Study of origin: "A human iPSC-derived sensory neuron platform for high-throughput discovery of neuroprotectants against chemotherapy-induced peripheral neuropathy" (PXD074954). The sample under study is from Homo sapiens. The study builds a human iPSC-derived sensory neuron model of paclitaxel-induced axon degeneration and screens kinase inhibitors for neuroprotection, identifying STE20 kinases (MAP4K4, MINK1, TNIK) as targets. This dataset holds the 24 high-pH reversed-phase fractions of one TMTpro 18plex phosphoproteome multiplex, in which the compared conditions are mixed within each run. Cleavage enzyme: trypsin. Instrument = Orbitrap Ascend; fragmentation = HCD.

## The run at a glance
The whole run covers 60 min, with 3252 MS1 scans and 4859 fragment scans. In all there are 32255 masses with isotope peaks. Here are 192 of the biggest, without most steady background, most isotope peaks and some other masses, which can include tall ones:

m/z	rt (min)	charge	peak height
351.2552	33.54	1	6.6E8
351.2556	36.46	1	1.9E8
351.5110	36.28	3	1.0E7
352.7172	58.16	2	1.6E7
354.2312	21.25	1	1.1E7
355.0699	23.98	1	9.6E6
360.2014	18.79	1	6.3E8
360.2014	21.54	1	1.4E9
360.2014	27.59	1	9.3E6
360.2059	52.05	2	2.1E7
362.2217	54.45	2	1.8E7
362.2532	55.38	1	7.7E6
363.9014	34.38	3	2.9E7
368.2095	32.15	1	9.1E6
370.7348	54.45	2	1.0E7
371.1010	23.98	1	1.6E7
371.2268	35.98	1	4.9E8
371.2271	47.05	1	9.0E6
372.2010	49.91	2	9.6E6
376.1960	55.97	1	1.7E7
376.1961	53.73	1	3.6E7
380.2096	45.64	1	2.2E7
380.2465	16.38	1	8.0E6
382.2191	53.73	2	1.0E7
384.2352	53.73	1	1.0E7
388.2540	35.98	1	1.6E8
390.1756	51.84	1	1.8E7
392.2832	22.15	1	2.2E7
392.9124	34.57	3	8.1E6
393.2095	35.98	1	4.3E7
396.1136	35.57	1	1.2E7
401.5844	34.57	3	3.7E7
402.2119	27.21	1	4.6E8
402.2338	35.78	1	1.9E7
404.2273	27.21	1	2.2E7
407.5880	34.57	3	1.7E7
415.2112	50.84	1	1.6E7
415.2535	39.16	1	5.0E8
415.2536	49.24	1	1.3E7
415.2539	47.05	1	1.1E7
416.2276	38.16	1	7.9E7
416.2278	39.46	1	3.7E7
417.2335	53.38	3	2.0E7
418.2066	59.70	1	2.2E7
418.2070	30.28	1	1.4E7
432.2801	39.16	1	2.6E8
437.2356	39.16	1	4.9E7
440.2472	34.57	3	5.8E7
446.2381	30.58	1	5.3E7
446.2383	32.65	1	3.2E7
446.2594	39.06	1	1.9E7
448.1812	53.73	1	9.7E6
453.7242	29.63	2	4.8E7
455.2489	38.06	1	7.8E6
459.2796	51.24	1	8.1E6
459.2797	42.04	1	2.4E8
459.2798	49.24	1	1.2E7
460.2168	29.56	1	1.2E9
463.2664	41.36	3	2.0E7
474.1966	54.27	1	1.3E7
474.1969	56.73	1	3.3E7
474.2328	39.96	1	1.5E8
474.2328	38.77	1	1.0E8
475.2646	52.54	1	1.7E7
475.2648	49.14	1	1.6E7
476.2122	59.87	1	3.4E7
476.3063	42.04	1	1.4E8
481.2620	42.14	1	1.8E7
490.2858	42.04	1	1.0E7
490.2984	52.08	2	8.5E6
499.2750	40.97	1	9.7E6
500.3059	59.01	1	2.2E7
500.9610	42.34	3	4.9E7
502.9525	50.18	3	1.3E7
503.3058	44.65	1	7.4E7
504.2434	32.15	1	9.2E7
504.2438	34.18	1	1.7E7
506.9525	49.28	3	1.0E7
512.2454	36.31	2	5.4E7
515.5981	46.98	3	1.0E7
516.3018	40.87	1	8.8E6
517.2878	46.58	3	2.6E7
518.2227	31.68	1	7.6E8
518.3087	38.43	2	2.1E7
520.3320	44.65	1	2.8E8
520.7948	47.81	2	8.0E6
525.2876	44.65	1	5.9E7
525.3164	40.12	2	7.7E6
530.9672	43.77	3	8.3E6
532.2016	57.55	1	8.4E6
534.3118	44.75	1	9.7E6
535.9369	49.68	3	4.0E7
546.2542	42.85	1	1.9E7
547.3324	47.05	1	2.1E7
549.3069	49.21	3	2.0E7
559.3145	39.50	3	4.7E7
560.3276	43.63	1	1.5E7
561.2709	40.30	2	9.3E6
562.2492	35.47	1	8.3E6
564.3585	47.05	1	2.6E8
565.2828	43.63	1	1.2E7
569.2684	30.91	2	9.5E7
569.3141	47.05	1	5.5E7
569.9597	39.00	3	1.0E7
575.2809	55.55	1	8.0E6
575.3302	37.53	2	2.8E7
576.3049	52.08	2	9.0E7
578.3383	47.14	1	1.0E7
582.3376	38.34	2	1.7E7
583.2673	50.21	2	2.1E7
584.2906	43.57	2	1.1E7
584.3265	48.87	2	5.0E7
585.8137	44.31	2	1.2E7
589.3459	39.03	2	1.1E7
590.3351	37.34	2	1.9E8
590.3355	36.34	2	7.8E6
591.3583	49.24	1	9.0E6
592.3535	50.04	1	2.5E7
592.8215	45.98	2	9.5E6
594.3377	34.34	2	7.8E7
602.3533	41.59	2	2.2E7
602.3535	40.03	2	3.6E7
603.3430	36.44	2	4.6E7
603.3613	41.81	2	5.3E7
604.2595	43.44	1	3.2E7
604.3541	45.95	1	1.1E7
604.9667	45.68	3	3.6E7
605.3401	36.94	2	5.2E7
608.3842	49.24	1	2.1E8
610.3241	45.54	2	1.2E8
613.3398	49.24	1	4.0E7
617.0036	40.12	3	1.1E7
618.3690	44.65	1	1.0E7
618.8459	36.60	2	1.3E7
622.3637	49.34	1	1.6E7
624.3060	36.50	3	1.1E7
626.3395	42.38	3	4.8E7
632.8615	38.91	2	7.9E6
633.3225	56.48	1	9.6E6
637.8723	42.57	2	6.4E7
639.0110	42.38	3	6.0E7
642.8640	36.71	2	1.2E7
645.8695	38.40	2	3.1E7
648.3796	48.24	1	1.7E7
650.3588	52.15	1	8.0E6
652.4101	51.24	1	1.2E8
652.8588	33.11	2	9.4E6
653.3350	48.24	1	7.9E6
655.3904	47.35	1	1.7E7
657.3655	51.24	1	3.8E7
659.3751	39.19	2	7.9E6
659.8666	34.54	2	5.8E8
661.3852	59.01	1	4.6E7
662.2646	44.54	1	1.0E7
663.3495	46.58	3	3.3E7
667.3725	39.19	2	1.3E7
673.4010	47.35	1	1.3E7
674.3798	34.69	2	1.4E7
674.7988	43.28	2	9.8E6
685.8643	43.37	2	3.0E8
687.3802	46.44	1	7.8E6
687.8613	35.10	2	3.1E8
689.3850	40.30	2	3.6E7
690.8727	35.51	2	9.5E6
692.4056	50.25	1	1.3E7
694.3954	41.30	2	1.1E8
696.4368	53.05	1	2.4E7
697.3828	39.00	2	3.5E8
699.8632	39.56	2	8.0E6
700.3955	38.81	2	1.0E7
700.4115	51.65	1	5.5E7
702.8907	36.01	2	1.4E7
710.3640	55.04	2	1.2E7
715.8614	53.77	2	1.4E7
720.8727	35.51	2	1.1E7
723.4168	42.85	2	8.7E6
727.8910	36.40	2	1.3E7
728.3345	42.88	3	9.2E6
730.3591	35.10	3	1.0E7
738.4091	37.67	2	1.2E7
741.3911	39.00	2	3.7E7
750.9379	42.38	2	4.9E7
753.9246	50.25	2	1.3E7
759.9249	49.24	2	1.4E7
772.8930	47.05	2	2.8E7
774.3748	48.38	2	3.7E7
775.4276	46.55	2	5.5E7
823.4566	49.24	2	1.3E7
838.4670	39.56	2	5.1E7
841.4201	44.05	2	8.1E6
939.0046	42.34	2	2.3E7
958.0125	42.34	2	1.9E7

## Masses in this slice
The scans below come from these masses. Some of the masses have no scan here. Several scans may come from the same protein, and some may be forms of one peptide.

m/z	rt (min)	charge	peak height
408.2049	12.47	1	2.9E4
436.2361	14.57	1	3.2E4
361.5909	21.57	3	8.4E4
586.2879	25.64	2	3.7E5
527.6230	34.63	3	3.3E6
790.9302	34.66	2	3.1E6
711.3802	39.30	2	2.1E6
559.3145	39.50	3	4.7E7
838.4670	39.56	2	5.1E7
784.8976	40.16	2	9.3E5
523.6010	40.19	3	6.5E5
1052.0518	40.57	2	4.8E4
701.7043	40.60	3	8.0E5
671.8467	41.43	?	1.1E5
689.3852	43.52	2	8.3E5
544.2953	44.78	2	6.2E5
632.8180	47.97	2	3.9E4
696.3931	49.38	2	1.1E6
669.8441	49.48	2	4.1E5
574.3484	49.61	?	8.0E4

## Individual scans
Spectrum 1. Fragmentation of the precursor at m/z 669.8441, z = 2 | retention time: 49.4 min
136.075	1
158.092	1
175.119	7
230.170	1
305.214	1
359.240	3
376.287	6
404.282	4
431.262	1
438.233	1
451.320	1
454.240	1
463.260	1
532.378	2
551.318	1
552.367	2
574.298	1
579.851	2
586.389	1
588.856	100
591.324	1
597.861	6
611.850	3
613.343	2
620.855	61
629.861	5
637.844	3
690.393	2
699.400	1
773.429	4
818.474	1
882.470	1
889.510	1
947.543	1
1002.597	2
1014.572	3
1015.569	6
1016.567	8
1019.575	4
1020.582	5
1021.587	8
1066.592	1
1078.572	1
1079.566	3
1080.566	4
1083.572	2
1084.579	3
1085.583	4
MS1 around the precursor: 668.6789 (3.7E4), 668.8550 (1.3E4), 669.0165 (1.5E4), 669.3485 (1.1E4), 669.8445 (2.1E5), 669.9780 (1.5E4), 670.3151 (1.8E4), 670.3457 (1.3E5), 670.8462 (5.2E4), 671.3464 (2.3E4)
Interpreted peaks: 175.119 y1 +R; 359.240 y3 +AL; 404.282 b1 +[+304.2071]-V; 551.318 b2 +M[+15.9949]; 158.092 y1-NH3; 591.324 y5-H3PO4; 690.393 y6-H3PO4; 586.389 b3-CH4SO; 882.470 b5-H3PO4; 1066.592 b7-H3PO4; 376.287 a1; 620.855 precursor-H3PO4^2+; 637.844 precursor-CH4SO^2+; 136.075 imm(Y); 305.214 tag ion
Peptide matches:
1) [+304.2071]-VM[+15.9949]VYS[+79.9663]ALR: 0.99

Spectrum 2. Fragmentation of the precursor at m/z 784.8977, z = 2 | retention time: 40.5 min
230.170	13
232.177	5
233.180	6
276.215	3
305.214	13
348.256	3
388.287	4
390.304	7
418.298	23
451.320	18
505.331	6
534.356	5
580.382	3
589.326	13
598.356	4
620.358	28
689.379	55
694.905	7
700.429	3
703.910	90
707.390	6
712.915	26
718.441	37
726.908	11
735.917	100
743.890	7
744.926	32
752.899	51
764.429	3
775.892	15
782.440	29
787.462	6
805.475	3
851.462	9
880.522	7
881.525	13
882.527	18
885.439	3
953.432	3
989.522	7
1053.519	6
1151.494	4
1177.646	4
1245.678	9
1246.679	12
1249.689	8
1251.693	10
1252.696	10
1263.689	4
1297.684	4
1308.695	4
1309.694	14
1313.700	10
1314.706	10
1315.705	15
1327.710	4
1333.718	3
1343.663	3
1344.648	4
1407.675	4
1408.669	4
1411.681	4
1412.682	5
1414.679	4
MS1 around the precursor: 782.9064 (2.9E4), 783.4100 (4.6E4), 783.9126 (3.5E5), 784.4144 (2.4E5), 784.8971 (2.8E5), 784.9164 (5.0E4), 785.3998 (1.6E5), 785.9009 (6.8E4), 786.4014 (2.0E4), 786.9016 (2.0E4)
Interpreted peaks: 451.320 y1 +K[+304.2071]; 598.356 y2 +M[+15.9949]; 782.440 y4 +PS; 1151.494 y7 +SDS[+79.9663]; 418.298 b1 +[+304.2071]-L; 505.331 b2 +S; 620.358 b3 +D; 534.356 y2-CH4SO; 718.441 y4-CH4SO; 764.429 y4-H2O; 851.462 y5-H3PO4; 885.439 y5-CH4SO; 1053.519 y7-H3PO4; 689.379 b4-H3PO4; 953.432 b6-H2O; 390.304 a1; 735.917 precursor-H3PO4^2+; 752.899 precursor-CH4SO^2+; 775.892 precursor-H2O^2+; 305.214 tag ion
Peptide matches:
1) [+304.2071]-LSDS[+79.9663]PSM[+15.9949]K[+304.2071]: 0.98

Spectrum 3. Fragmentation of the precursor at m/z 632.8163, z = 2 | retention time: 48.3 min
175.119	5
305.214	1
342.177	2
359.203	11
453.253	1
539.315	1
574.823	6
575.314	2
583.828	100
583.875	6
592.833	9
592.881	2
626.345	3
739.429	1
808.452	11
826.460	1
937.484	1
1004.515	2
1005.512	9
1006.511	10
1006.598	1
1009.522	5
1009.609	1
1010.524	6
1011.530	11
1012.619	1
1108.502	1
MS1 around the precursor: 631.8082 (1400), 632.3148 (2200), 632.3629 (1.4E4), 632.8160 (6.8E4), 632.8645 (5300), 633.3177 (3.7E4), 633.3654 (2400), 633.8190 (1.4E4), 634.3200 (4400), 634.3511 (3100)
Interpreted peaks: 175.119 y1 +R; 359.203 y3 +PS; 539.315 b2 +[+304.2071]-SF; 626.345 b3 +S; 739.429 b4 +I; 342.177 y3-NH3; 808.452 b5-H3PO4; 583.828 precursor-H3PO4^2+; 305.214 tag ion
Peptide matches:
1) [+304.2071]-SFSIS[+79.9663]PSR: 0.98

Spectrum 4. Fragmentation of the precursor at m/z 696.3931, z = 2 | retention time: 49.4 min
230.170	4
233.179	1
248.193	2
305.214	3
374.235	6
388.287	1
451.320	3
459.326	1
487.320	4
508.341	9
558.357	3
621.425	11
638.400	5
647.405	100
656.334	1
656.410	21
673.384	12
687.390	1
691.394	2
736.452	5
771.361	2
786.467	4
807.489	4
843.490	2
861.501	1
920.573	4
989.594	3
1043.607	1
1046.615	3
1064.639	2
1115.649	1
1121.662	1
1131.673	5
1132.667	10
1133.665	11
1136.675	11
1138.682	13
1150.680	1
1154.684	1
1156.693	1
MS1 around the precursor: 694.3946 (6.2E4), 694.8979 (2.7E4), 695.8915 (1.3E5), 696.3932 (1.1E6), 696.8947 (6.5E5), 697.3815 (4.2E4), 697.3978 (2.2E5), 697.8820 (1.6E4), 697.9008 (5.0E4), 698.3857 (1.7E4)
Interpreted peaks: 451.320 y1 +K[+304.2071]; 508.341 y2 +G; 621.425 y3 +I; 736.452 y4 +D; 807.489 y5 +A; 920.573 y6 +L; 656.334 b3 +[+304.2071]-S[+79.9663]LA; 771.361 b4 +D; 487.320 b2-H3PO4; 558.357 b3-H3PO4; 673.384 b4-H3PO4; 786.467 b5-H3PO4; 843.490 b6-H3PO4; 647.405 precursor-H3PO4^2+; 687.390 precursor-H2O^2+; 305.214 tag ion
Peptide matches:
1) [+304.2071]-S[+79.9663]LADIGK[+304.2071]: 0.95

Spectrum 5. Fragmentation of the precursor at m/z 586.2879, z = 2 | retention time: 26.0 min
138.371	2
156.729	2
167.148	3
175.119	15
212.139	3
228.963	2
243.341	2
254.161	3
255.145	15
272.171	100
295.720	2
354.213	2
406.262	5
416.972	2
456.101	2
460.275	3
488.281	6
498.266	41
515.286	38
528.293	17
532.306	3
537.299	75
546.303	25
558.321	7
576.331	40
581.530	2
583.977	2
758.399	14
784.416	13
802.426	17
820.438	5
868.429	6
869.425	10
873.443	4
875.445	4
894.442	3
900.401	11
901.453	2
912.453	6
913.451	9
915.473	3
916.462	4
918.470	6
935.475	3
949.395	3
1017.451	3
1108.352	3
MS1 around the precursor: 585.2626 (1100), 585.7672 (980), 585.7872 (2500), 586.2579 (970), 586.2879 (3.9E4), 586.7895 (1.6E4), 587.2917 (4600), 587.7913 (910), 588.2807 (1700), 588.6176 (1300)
Interpreted peaks: 175.119 y1 +R; 272.171 y2 +P; 498.266 y4 +PE; 406.262 b1 +[+304.2071]-T; 900.401 b5; 254.161 y2-H2O; 255.145 y2-NH3; 576.331 b3-H3PO4; 802.426 b5-H3PO4; 537.299 precursor-H3PO4^2+
Peptide matches:
1) [+304.2071]-TTS[+79.9663]PEPR: 0.70
2) [+304.2071]-TT[+79.9663]SPEPR: 0.25

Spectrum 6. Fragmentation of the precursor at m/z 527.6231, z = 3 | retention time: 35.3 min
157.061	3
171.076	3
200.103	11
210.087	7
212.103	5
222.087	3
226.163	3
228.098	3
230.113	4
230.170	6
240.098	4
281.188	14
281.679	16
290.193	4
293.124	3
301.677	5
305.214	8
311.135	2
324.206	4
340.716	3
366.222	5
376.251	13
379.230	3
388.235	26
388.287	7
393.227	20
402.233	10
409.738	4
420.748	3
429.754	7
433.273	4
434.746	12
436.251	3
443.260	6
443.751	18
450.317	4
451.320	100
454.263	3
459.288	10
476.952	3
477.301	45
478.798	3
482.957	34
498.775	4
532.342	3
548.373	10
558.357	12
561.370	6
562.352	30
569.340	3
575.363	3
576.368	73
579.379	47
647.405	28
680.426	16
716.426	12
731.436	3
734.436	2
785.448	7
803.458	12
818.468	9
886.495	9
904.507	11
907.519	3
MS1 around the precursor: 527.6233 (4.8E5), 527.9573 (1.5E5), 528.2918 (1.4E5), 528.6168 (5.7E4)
Interpreted peaks: 451.320 y1 +K[+304.2071]; 226.163 y1^2+; 579.379 y2 +Q; 290.193 y2^2+; 680.426 y3 +T; 340.716 y3^2+; 376.251 b1 +[+304.2071]-A; 477.301 b2 +T; 576.368 b3 +V; 647.405 b4 +A; 734.436 b5 +S; 561.370 y2-H2O; 562.352 y2-NH3; 281.679 y2-NH3^2+; 907.519 y6-H3PO4; 454.263 y6-H3PO4^2+; 459.288 b2-H2O; 558.357 b3-H2O; 716.426 b5-H2O; 803.458 b6-H3PO4; 904.507 b7-H3PO4; 548.373 a3; 212.103 internal TQ-H2O; 230.113 internal TQ; 305.214 tag ion
Peptide matches:
1) [+304.2071]-ATVASS[+79.9663]TQK[+304.2071]: 0.75
2) [+304.2071]-ATVAS[+79.9663]STQK[+304.2071]: 0.20

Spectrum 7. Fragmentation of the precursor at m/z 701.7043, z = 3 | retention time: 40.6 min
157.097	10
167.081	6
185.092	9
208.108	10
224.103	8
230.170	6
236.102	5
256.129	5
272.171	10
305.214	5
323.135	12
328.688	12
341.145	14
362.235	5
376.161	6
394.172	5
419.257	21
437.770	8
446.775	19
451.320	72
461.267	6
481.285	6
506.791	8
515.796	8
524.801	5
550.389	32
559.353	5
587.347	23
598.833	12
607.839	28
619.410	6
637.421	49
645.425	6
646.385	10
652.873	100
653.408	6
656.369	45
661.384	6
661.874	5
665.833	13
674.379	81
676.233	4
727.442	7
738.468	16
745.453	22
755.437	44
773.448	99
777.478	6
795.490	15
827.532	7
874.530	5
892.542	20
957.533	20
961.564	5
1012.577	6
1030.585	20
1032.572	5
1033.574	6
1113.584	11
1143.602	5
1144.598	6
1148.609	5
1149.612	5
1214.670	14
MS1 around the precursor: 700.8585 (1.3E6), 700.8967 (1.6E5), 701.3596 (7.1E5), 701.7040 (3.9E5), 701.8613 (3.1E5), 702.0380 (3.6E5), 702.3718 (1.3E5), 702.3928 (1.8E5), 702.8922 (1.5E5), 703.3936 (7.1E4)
Interpreted peaks: 451.320 y1 +K[+304.2071]; 550.389 y2 +V; 637.421 y3 +S; 738.468 y4 +T; 795.490 y5 +G; 892.542 y6 +P; 446.775 y6^2+; 665.833 y10^2+; 362.235 b1 +[+304.2071]-G; 419.257 b2 +G; 587.347 b4 +PA; 674.379 b5 +S; 773.448 b6 +V; 957.533 b8 +PS; 619.410 y3-H2O; 777.478 y5-H2O; 874.530 y6-H2O; 437.770 y6-H2O^2+; 961.564 y7-H3PO4; 481.285 y7-H3PO4^2+; 524.801 y8-H3PO4^2+; 656.369 b5-H2O; 755.437 b6-H2O; 1113.584 b10-H3PO4; 559.353 a4; 646.385 a5; 745.453 a6; 157.097 internal PS-CO; 167.081 internal PS-H2O; 185.092 internal PS; 256.129 internal PAS; 305.214 tag ion
Peptide matches:
1) [+304.2071]-GGPASVPSSS[+79.9663]PGTSVK[+304.2071]: 0.95

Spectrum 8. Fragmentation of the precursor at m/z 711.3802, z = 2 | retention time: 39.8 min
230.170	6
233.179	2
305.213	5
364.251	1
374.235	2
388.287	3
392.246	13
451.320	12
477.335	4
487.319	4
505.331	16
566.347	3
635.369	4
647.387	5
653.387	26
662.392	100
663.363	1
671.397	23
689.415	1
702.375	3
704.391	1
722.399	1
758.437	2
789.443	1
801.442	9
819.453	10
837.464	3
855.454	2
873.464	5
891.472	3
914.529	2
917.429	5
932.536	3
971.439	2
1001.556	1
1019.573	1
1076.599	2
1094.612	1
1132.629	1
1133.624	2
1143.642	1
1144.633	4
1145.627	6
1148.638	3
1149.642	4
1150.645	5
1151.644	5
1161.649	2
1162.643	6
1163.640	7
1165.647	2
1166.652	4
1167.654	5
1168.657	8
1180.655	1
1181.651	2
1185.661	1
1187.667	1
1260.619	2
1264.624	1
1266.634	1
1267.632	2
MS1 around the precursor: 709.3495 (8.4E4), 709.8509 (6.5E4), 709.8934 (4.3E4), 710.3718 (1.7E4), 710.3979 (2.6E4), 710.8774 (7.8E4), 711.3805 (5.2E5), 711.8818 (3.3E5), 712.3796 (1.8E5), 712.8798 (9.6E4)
Interpreted peaks: 451.320 y1 +K[+304.2071]; 566.347 y2 +D; 917.429 y5 +PSS[+79.9663]; 392.246 b1 +[+304.2071]-S; 505.331 b2 +L; 689.415 b4 +PS; 971.439 b6 +S[+79.9663]D; 635.369 y3-H3PO4; 722.399 y4-H3PO4; 819.453 y5-H3PO4; 932.536 y6-H3PO4; 487.319 b2-H2O; 758.437 b5-H3PO4; 873.464 b6-H3PO4; 364.251 a1; 477.335 a2; 662.392 precursor-H3PO4^2+; 702.375 precursor-H2O^2+; 305.213 tag ion
Peptide matches:
1) [+304.2071]-SLPSS[+79.9663]DK[+304.2071]: 0.70
2) [+304.2071]-SLPS[+79.9663]SDK[+304.2071]: 0.30

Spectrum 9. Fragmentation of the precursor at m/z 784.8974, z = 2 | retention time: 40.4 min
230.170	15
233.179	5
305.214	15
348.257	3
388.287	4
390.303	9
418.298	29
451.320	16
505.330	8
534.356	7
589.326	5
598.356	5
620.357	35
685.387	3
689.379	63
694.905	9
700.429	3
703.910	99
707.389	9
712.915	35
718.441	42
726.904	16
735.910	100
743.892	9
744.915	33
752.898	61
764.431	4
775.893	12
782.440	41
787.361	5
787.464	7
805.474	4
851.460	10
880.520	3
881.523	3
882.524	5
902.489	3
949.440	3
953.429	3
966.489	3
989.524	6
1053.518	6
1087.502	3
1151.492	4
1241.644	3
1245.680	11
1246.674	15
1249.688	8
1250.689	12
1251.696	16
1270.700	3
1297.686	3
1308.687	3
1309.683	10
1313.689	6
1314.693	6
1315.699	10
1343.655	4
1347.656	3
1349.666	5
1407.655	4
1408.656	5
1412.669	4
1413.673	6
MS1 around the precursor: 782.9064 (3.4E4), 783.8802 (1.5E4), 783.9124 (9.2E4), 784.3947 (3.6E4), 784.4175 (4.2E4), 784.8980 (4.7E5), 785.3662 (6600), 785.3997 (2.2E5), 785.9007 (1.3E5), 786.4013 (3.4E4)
The same precursor as scan 2 and at about the same time. Shared peaks include that scan's b1, b2, b3, y1, y2, y4 and y7.
Interpreted peaks: 451.320 y1 +K[+304.2071]; 598.356 y2 +M[+15.9949]; 685.387 y3 +S; 782.440 y4 +P; 949.440 y5 +S[+79.9663]; 1151.492 y7 +SD; 418.298 b1 +[+304.2071]-L; 505.330 b2 +S; 620.357 b3 +D; 787.361 b4 +S[+79.9663]; 534.356 y2-CH4SO; 718.441 y4-CH4SO; 764.431 y4-H2O; 851.460 y5-H3PO4; 966.489 y6-H3PO4; 1053.518 y7-H3PO4; 1087.502 y7-CH4SO; 689.379 b4-H3PO4; 953.429 b6-H2O; 390.303 a1; 735.910 precursor-H3PO4^2+; 752.898 precursor-CH4SO^2+; 775.893 precursor-H2O^2+; 305.214 tag ion
Peptide matches:
1) [+304.2071]-LSDS[+79.9663]PSM[+15.9949]K[+304.2071]: 0.99

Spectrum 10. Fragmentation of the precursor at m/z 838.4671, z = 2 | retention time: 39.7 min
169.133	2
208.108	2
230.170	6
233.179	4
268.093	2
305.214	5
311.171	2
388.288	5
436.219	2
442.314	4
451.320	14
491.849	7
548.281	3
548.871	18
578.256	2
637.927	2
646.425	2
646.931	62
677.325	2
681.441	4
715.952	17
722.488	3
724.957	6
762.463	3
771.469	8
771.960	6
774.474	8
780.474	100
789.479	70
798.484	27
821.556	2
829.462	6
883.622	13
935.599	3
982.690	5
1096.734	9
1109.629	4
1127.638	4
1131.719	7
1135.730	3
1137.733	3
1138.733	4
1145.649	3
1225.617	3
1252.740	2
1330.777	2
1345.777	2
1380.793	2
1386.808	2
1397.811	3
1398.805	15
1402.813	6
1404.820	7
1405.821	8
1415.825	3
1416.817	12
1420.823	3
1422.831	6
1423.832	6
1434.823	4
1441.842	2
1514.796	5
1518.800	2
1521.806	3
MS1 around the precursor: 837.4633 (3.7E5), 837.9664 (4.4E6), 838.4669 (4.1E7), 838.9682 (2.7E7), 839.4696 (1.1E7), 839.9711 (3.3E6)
Interpreted peaks: 451.320 y1 +K[+304.2071]; 883.622 y2 +K[+304.2071]; 982.690 y3 +V; 1096.734 y4 +N; 548.871 y4^2+; 646.931 y6^2+ +PV; 1225.617 b8; 1441.842 y7-H2O; 681.441 y7-H3PO4^2+; 724.957 y8-H3PO4^2+; 1127.638 b8-H3PO4; 789.479 precursor-H3PO4^2+; 829.462 precursor-H2O^2+; 311.171 internal PVN; 646.425 internal NVK[+304.2071]; 305.214 tag ion
Peptide matches:
1) [+42.0106]-SSS[+79.9663]PVNVK[+304.2071]K[+304.2071]: 0.99

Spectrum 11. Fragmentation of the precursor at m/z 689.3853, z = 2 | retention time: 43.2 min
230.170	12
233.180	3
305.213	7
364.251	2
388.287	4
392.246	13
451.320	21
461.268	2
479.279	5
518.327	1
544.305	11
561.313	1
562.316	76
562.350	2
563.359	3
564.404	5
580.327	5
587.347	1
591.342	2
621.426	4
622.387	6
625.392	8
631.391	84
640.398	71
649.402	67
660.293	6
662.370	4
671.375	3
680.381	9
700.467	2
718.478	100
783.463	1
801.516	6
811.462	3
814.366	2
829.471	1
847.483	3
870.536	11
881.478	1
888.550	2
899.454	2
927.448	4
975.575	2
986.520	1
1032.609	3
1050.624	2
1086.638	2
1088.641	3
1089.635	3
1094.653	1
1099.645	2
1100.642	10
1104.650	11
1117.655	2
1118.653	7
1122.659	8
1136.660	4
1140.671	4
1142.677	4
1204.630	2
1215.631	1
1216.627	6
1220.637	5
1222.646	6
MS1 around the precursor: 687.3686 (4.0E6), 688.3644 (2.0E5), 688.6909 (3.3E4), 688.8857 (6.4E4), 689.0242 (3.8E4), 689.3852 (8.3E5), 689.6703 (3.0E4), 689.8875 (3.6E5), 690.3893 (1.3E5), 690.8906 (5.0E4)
Interpreted peaks: 451.320 y1 +K[+304.2071]; 564.404 y2 +L; 621.426 y3 +G; 718.478 y4 +P; 986.520 y6 +ST[+79.9663]; 392.246 b1 +[+304.2071]-S; 479.279 b2 +S; 660.293 b3 +T[+79.9663]; 814.366 b5 +PG; 927.448 b6 +L; 700.467 y4-H2O; 801.516 y5-H3PO4; 881.478 y5-H2O; 888.550 y6-H3PO4; 461.268 b2-H2O; 562.316 b3-H3PO4; 829.471 b6-H3PO4; 364.251 a1; 899.454 a6; 640.398 precursor-H3PO4^2+; 680.381 precursor-H2O^2+; 305.213 tag ion
Peptide matches:
1) [+304.2071]-SST[+79.9663]PGLK[+304.2071]: 0.99

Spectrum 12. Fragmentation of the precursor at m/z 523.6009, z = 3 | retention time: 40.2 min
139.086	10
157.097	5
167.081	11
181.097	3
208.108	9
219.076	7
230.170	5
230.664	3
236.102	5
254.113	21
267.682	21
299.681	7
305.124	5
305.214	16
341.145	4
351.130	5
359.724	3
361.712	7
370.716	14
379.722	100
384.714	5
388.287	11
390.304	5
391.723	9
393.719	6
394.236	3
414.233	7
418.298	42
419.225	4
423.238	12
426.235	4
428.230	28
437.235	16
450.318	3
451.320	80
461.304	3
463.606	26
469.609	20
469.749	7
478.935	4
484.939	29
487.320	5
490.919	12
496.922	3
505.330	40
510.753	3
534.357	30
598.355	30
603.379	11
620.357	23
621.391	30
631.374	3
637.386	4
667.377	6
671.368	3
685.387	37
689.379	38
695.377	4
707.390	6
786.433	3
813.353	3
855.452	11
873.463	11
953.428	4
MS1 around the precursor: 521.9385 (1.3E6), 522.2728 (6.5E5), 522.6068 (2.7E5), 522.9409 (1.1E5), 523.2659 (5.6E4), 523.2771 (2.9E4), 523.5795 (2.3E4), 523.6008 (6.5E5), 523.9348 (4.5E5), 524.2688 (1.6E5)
Same neutral mass as scan 2, at another charge and at about the same time. The peaks in common include that scan's b1, b2, b3, y1 and y2.
Interpreted peaks: 451.320 y1 +K[+304.2071]; 598.355 y2 +M[+15.9949]; 299.681 y2^2+; 685.387 y3 +S; 391.723 y4^2+ +P; 418.298 b1 +[+304.2071]-L; 505.330 b2 +S; 620.357 b3 +D; 534.357 y2-CH4SO; 267.682 y2-CH4SO^2+; 621.391 y3-CH4SO; 667.377 y3-H2O; 359.724 y4-CH4SO^2+; 426.235 y5-H3PO4^2+; 487.320 b2-H2O; 689.379 b4-H3PO4; 786.433 b5-H3PO4; 873.463 b6-H3PO4; 953.428 b6-H2O; 390.304 a1; 305.214 tag ion
Peptide matches:
1) [+304.2071]-LSDS[+79.9663]PSM[+15.9949]K[+304.2071]: 0.98

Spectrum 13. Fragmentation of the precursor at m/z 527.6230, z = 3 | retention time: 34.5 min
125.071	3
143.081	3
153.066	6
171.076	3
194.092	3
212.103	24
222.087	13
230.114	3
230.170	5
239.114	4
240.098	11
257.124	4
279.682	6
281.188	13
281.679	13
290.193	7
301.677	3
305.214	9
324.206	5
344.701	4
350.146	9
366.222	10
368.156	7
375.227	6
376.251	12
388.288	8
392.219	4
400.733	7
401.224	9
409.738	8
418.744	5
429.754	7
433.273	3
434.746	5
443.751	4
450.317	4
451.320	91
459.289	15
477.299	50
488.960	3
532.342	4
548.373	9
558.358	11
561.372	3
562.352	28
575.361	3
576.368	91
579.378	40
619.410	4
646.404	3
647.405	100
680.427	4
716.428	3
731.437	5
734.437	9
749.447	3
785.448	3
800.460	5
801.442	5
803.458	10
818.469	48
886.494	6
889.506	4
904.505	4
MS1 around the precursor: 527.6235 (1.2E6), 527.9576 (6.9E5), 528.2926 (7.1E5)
Interpreted peaks: 451.320 y1 +K[+304.2071]; 579.378 y2 +Q; 290.193 y2^2+; 680.427 y3 +T; 376.251 b1 +[+304.2071]-A; 477.299 b2 +T; 576.368 b3 +V; 647.405 b4 +A; 734.437 b5 +S; 561.372 y2-H2O; 562.352 y2-NH3; 281.679 y2-NH3^2+; 749.447 y4-H3PO4; 375.227 y4-H3PO4^2+; 418.744 y5-H3PO4^2+; 459.289 b2-H2O; 558.358 b3-H2O; 716.428 b5-H2O; 803.458 b6-H3PO4; 904.505 b7-H3PO4; 548.373 a3; 619.410 a4; 212.103 internal TQ-H2O; 230.114 internal TQ; 305.214 tag ion
Peptide matches:
1) [+304.2071]-ATVASS[+79.9663]TQK[+304.2071]: 0.95

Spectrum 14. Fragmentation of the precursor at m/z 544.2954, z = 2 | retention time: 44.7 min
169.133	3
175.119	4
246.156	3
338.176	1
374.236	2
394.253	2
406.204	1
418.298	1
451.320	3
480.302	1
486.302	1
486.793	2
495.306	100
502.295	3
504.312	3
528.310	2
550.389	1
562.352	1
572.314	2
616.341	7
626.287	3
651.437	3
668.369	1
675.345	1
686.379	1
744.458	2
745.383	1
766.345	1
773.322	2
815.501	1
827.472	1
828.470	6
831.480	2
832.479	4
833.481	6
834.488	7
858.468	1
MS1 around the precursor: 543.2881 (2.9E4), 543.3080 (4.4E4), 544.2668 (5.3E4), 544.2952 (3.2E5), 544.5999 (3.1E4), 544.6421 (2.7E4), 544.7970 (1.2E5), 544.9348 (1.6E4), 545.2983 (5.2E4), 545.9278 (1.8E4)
Interpreted peaks: 175.119 y1 +R; 246.156 y2 +A; 418.298 b1 +[+304.2071]-L; 562.352 b3 +GS; 572.314 y6-H3PO4; 744.458 b5-H3PO4; 815.501 b6-H3PO4; 495.306 precursor-H3PO4^2+
Peptide matches:
1) [+304.2071]-LGSLS[+79.9663]AR: 0.35

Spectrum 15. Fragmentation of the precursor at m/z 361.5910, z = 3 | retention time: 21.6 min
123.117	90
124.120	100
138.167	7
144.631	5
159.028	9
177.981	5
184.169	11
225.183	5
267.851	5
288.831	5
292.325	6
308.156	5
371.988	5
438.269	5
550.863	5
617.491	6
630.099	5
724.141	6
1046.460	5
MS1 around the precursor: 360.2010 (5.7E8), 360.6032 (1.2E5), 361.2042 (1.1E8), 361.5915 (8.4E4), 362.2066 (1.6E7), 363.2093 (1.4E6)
Interpreted peaks: no ion series assigned
Peptide matches: not identified

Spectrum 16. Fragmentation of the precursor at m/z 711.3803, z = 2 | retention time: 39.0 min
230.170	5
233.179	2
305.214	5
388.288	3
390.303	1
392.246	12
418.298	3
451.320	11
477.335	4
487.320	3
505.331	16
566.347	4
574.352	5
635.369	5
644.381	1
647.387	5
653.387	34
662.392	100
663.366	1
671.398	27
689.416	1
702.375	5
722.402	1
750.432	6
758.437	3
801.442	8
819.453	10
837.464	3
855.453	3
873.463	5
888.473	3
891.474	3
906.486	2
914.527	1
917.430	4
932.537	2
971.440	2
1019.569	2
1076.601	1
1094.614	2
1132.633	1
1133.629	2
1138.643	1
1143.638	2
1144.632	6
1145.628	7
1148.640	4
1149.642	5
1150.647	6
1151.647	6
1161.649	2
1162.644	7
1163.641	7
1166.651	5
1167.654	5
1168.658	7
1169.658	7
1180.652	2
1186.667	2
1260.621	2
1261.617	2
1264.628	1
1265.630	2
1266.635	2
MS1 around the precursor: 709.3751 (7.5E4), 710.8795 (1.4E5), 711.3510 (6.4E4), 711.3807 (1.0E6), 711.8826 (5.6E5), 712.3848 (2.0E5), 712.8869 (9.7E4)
Interpreted peaks: 451.320 y1 +K[+304.2071]; 566.347 y2 +D; 917.430 y5 +PSS[+79.9663]; 392.246 b1 +[+304.2071]-S; 505.331 b2 +L; 689.416 b4 +PS; 971.440 b6 +S[+79.9663]D; 635.369 y3-H3PO4; 722.402 y4-H3PO4; 819.453 y5-H3PO4; 932.537 y6-H3PO4; 487.320 b2-H2O; 758.437 b5-H3PO4; 873.463 b6-H3PO4; 477.335 a2; 662.392 precursor-H3PO4^2+; 702.375 precursor-H2O^2+; 305.214 tag ion
Peptide matches:
1) [+304.2071]-SLPSS[+79.9663]DK[+304.2071]: 0.45
2) [+304.2071]-SLPS[+79.9663]SDK[+304.2071]: 0.30
3) [+304.2071]-ISS[+79.9663]PSDK[+304.2071]: 0.25

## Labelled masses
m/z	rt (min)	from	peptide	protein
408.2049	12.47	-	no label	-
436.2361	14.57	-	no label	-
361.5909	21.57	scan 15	no label	-
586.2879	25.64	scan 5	[+304.2071]-TTS[+79.9663]PEPR (site uncertain)	CHAMP1
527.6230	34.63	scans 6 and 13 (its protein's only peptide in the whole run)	[+304.2071]-ATVASS[+79.9663]TQK[+304.2071]	SEPTIN9 (rests on one peptide)
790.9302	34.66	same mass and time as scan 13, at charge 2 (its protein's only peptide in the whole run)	[+304.2071]-ATVASS[+79.9663]TQK[+304.2071]	SEPTIN9 (rests on one peptide)
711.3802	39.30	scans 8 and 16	[+304.2071]-SLPSS[+79.9663]DK[+304.2071] (site uncertain)	SLC4A4
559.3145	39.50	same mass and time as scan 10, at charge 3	[+42.0106]-SSS[+79.9663]PVNVK[+304.2071]K[+304.2071]	HNRNPU
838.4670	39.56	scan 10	[+42.0106]-SSS[+79.9663]PVNVK[+304.2071]K[+304.2071]	HNRNPU
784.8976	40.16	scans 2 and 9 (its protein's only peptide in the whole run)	[+304.2071]-LSDS[+79.9663]PSM[+15.9949]K[+304.2071]	POLDIP3 (rests on one peptide)
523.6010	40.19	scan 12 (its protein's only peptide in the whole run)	[+304.2071]-LSDS[+79.9663]PSM[+15.9949]K[+304.2071]	POLDIP3 (rests on one peptide)
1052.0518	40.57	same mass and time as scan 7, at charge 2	[+304.2071]-GGPASVPSSS[+79.9663]PGTSVK[+304.2071]	DYNC1LI2
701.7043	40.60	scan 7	[+304.2071]-GGPASVPSSS[+79.9663]PGTSVK[+304.2071]	DYNC1LI2
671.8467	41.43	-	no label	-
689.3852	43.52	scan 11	[+304.2071]-SST[+79.9663]PGLK[+304.2071]	TLE3
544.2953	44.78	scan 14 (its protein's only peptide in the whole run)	[+304.2071]-LGSLS[+79.9663]AR (only a guess)	CEP170 (or a close relative), if the peptide is right (rests on one peptide)
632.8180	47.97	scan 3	[+304.2071]-SFSIS[+79.9663]PSR	SON
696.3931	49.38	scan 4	[+304.2071]-S[+79.9663]LADIGK[+304.2071]	SLC4A4 (or a close relative)
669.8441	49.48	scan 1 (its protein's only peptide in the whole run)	[+304.2071]-VM[+15.9949]VYS[+79.9663]ALR	APH1A (rests on one peptide)
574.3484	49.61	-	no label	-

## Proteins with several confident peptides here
- Scans 4 and 8: 2 peptides of Electrogenic sodium bicarbonate cotransporter 1 (SLC4A4, Q9Y6R1). These scans cover residues 223-229 and 396-402 of its 1079 residues. 1 of the peptides could also come from a close relative. Scan 16 may belong here too.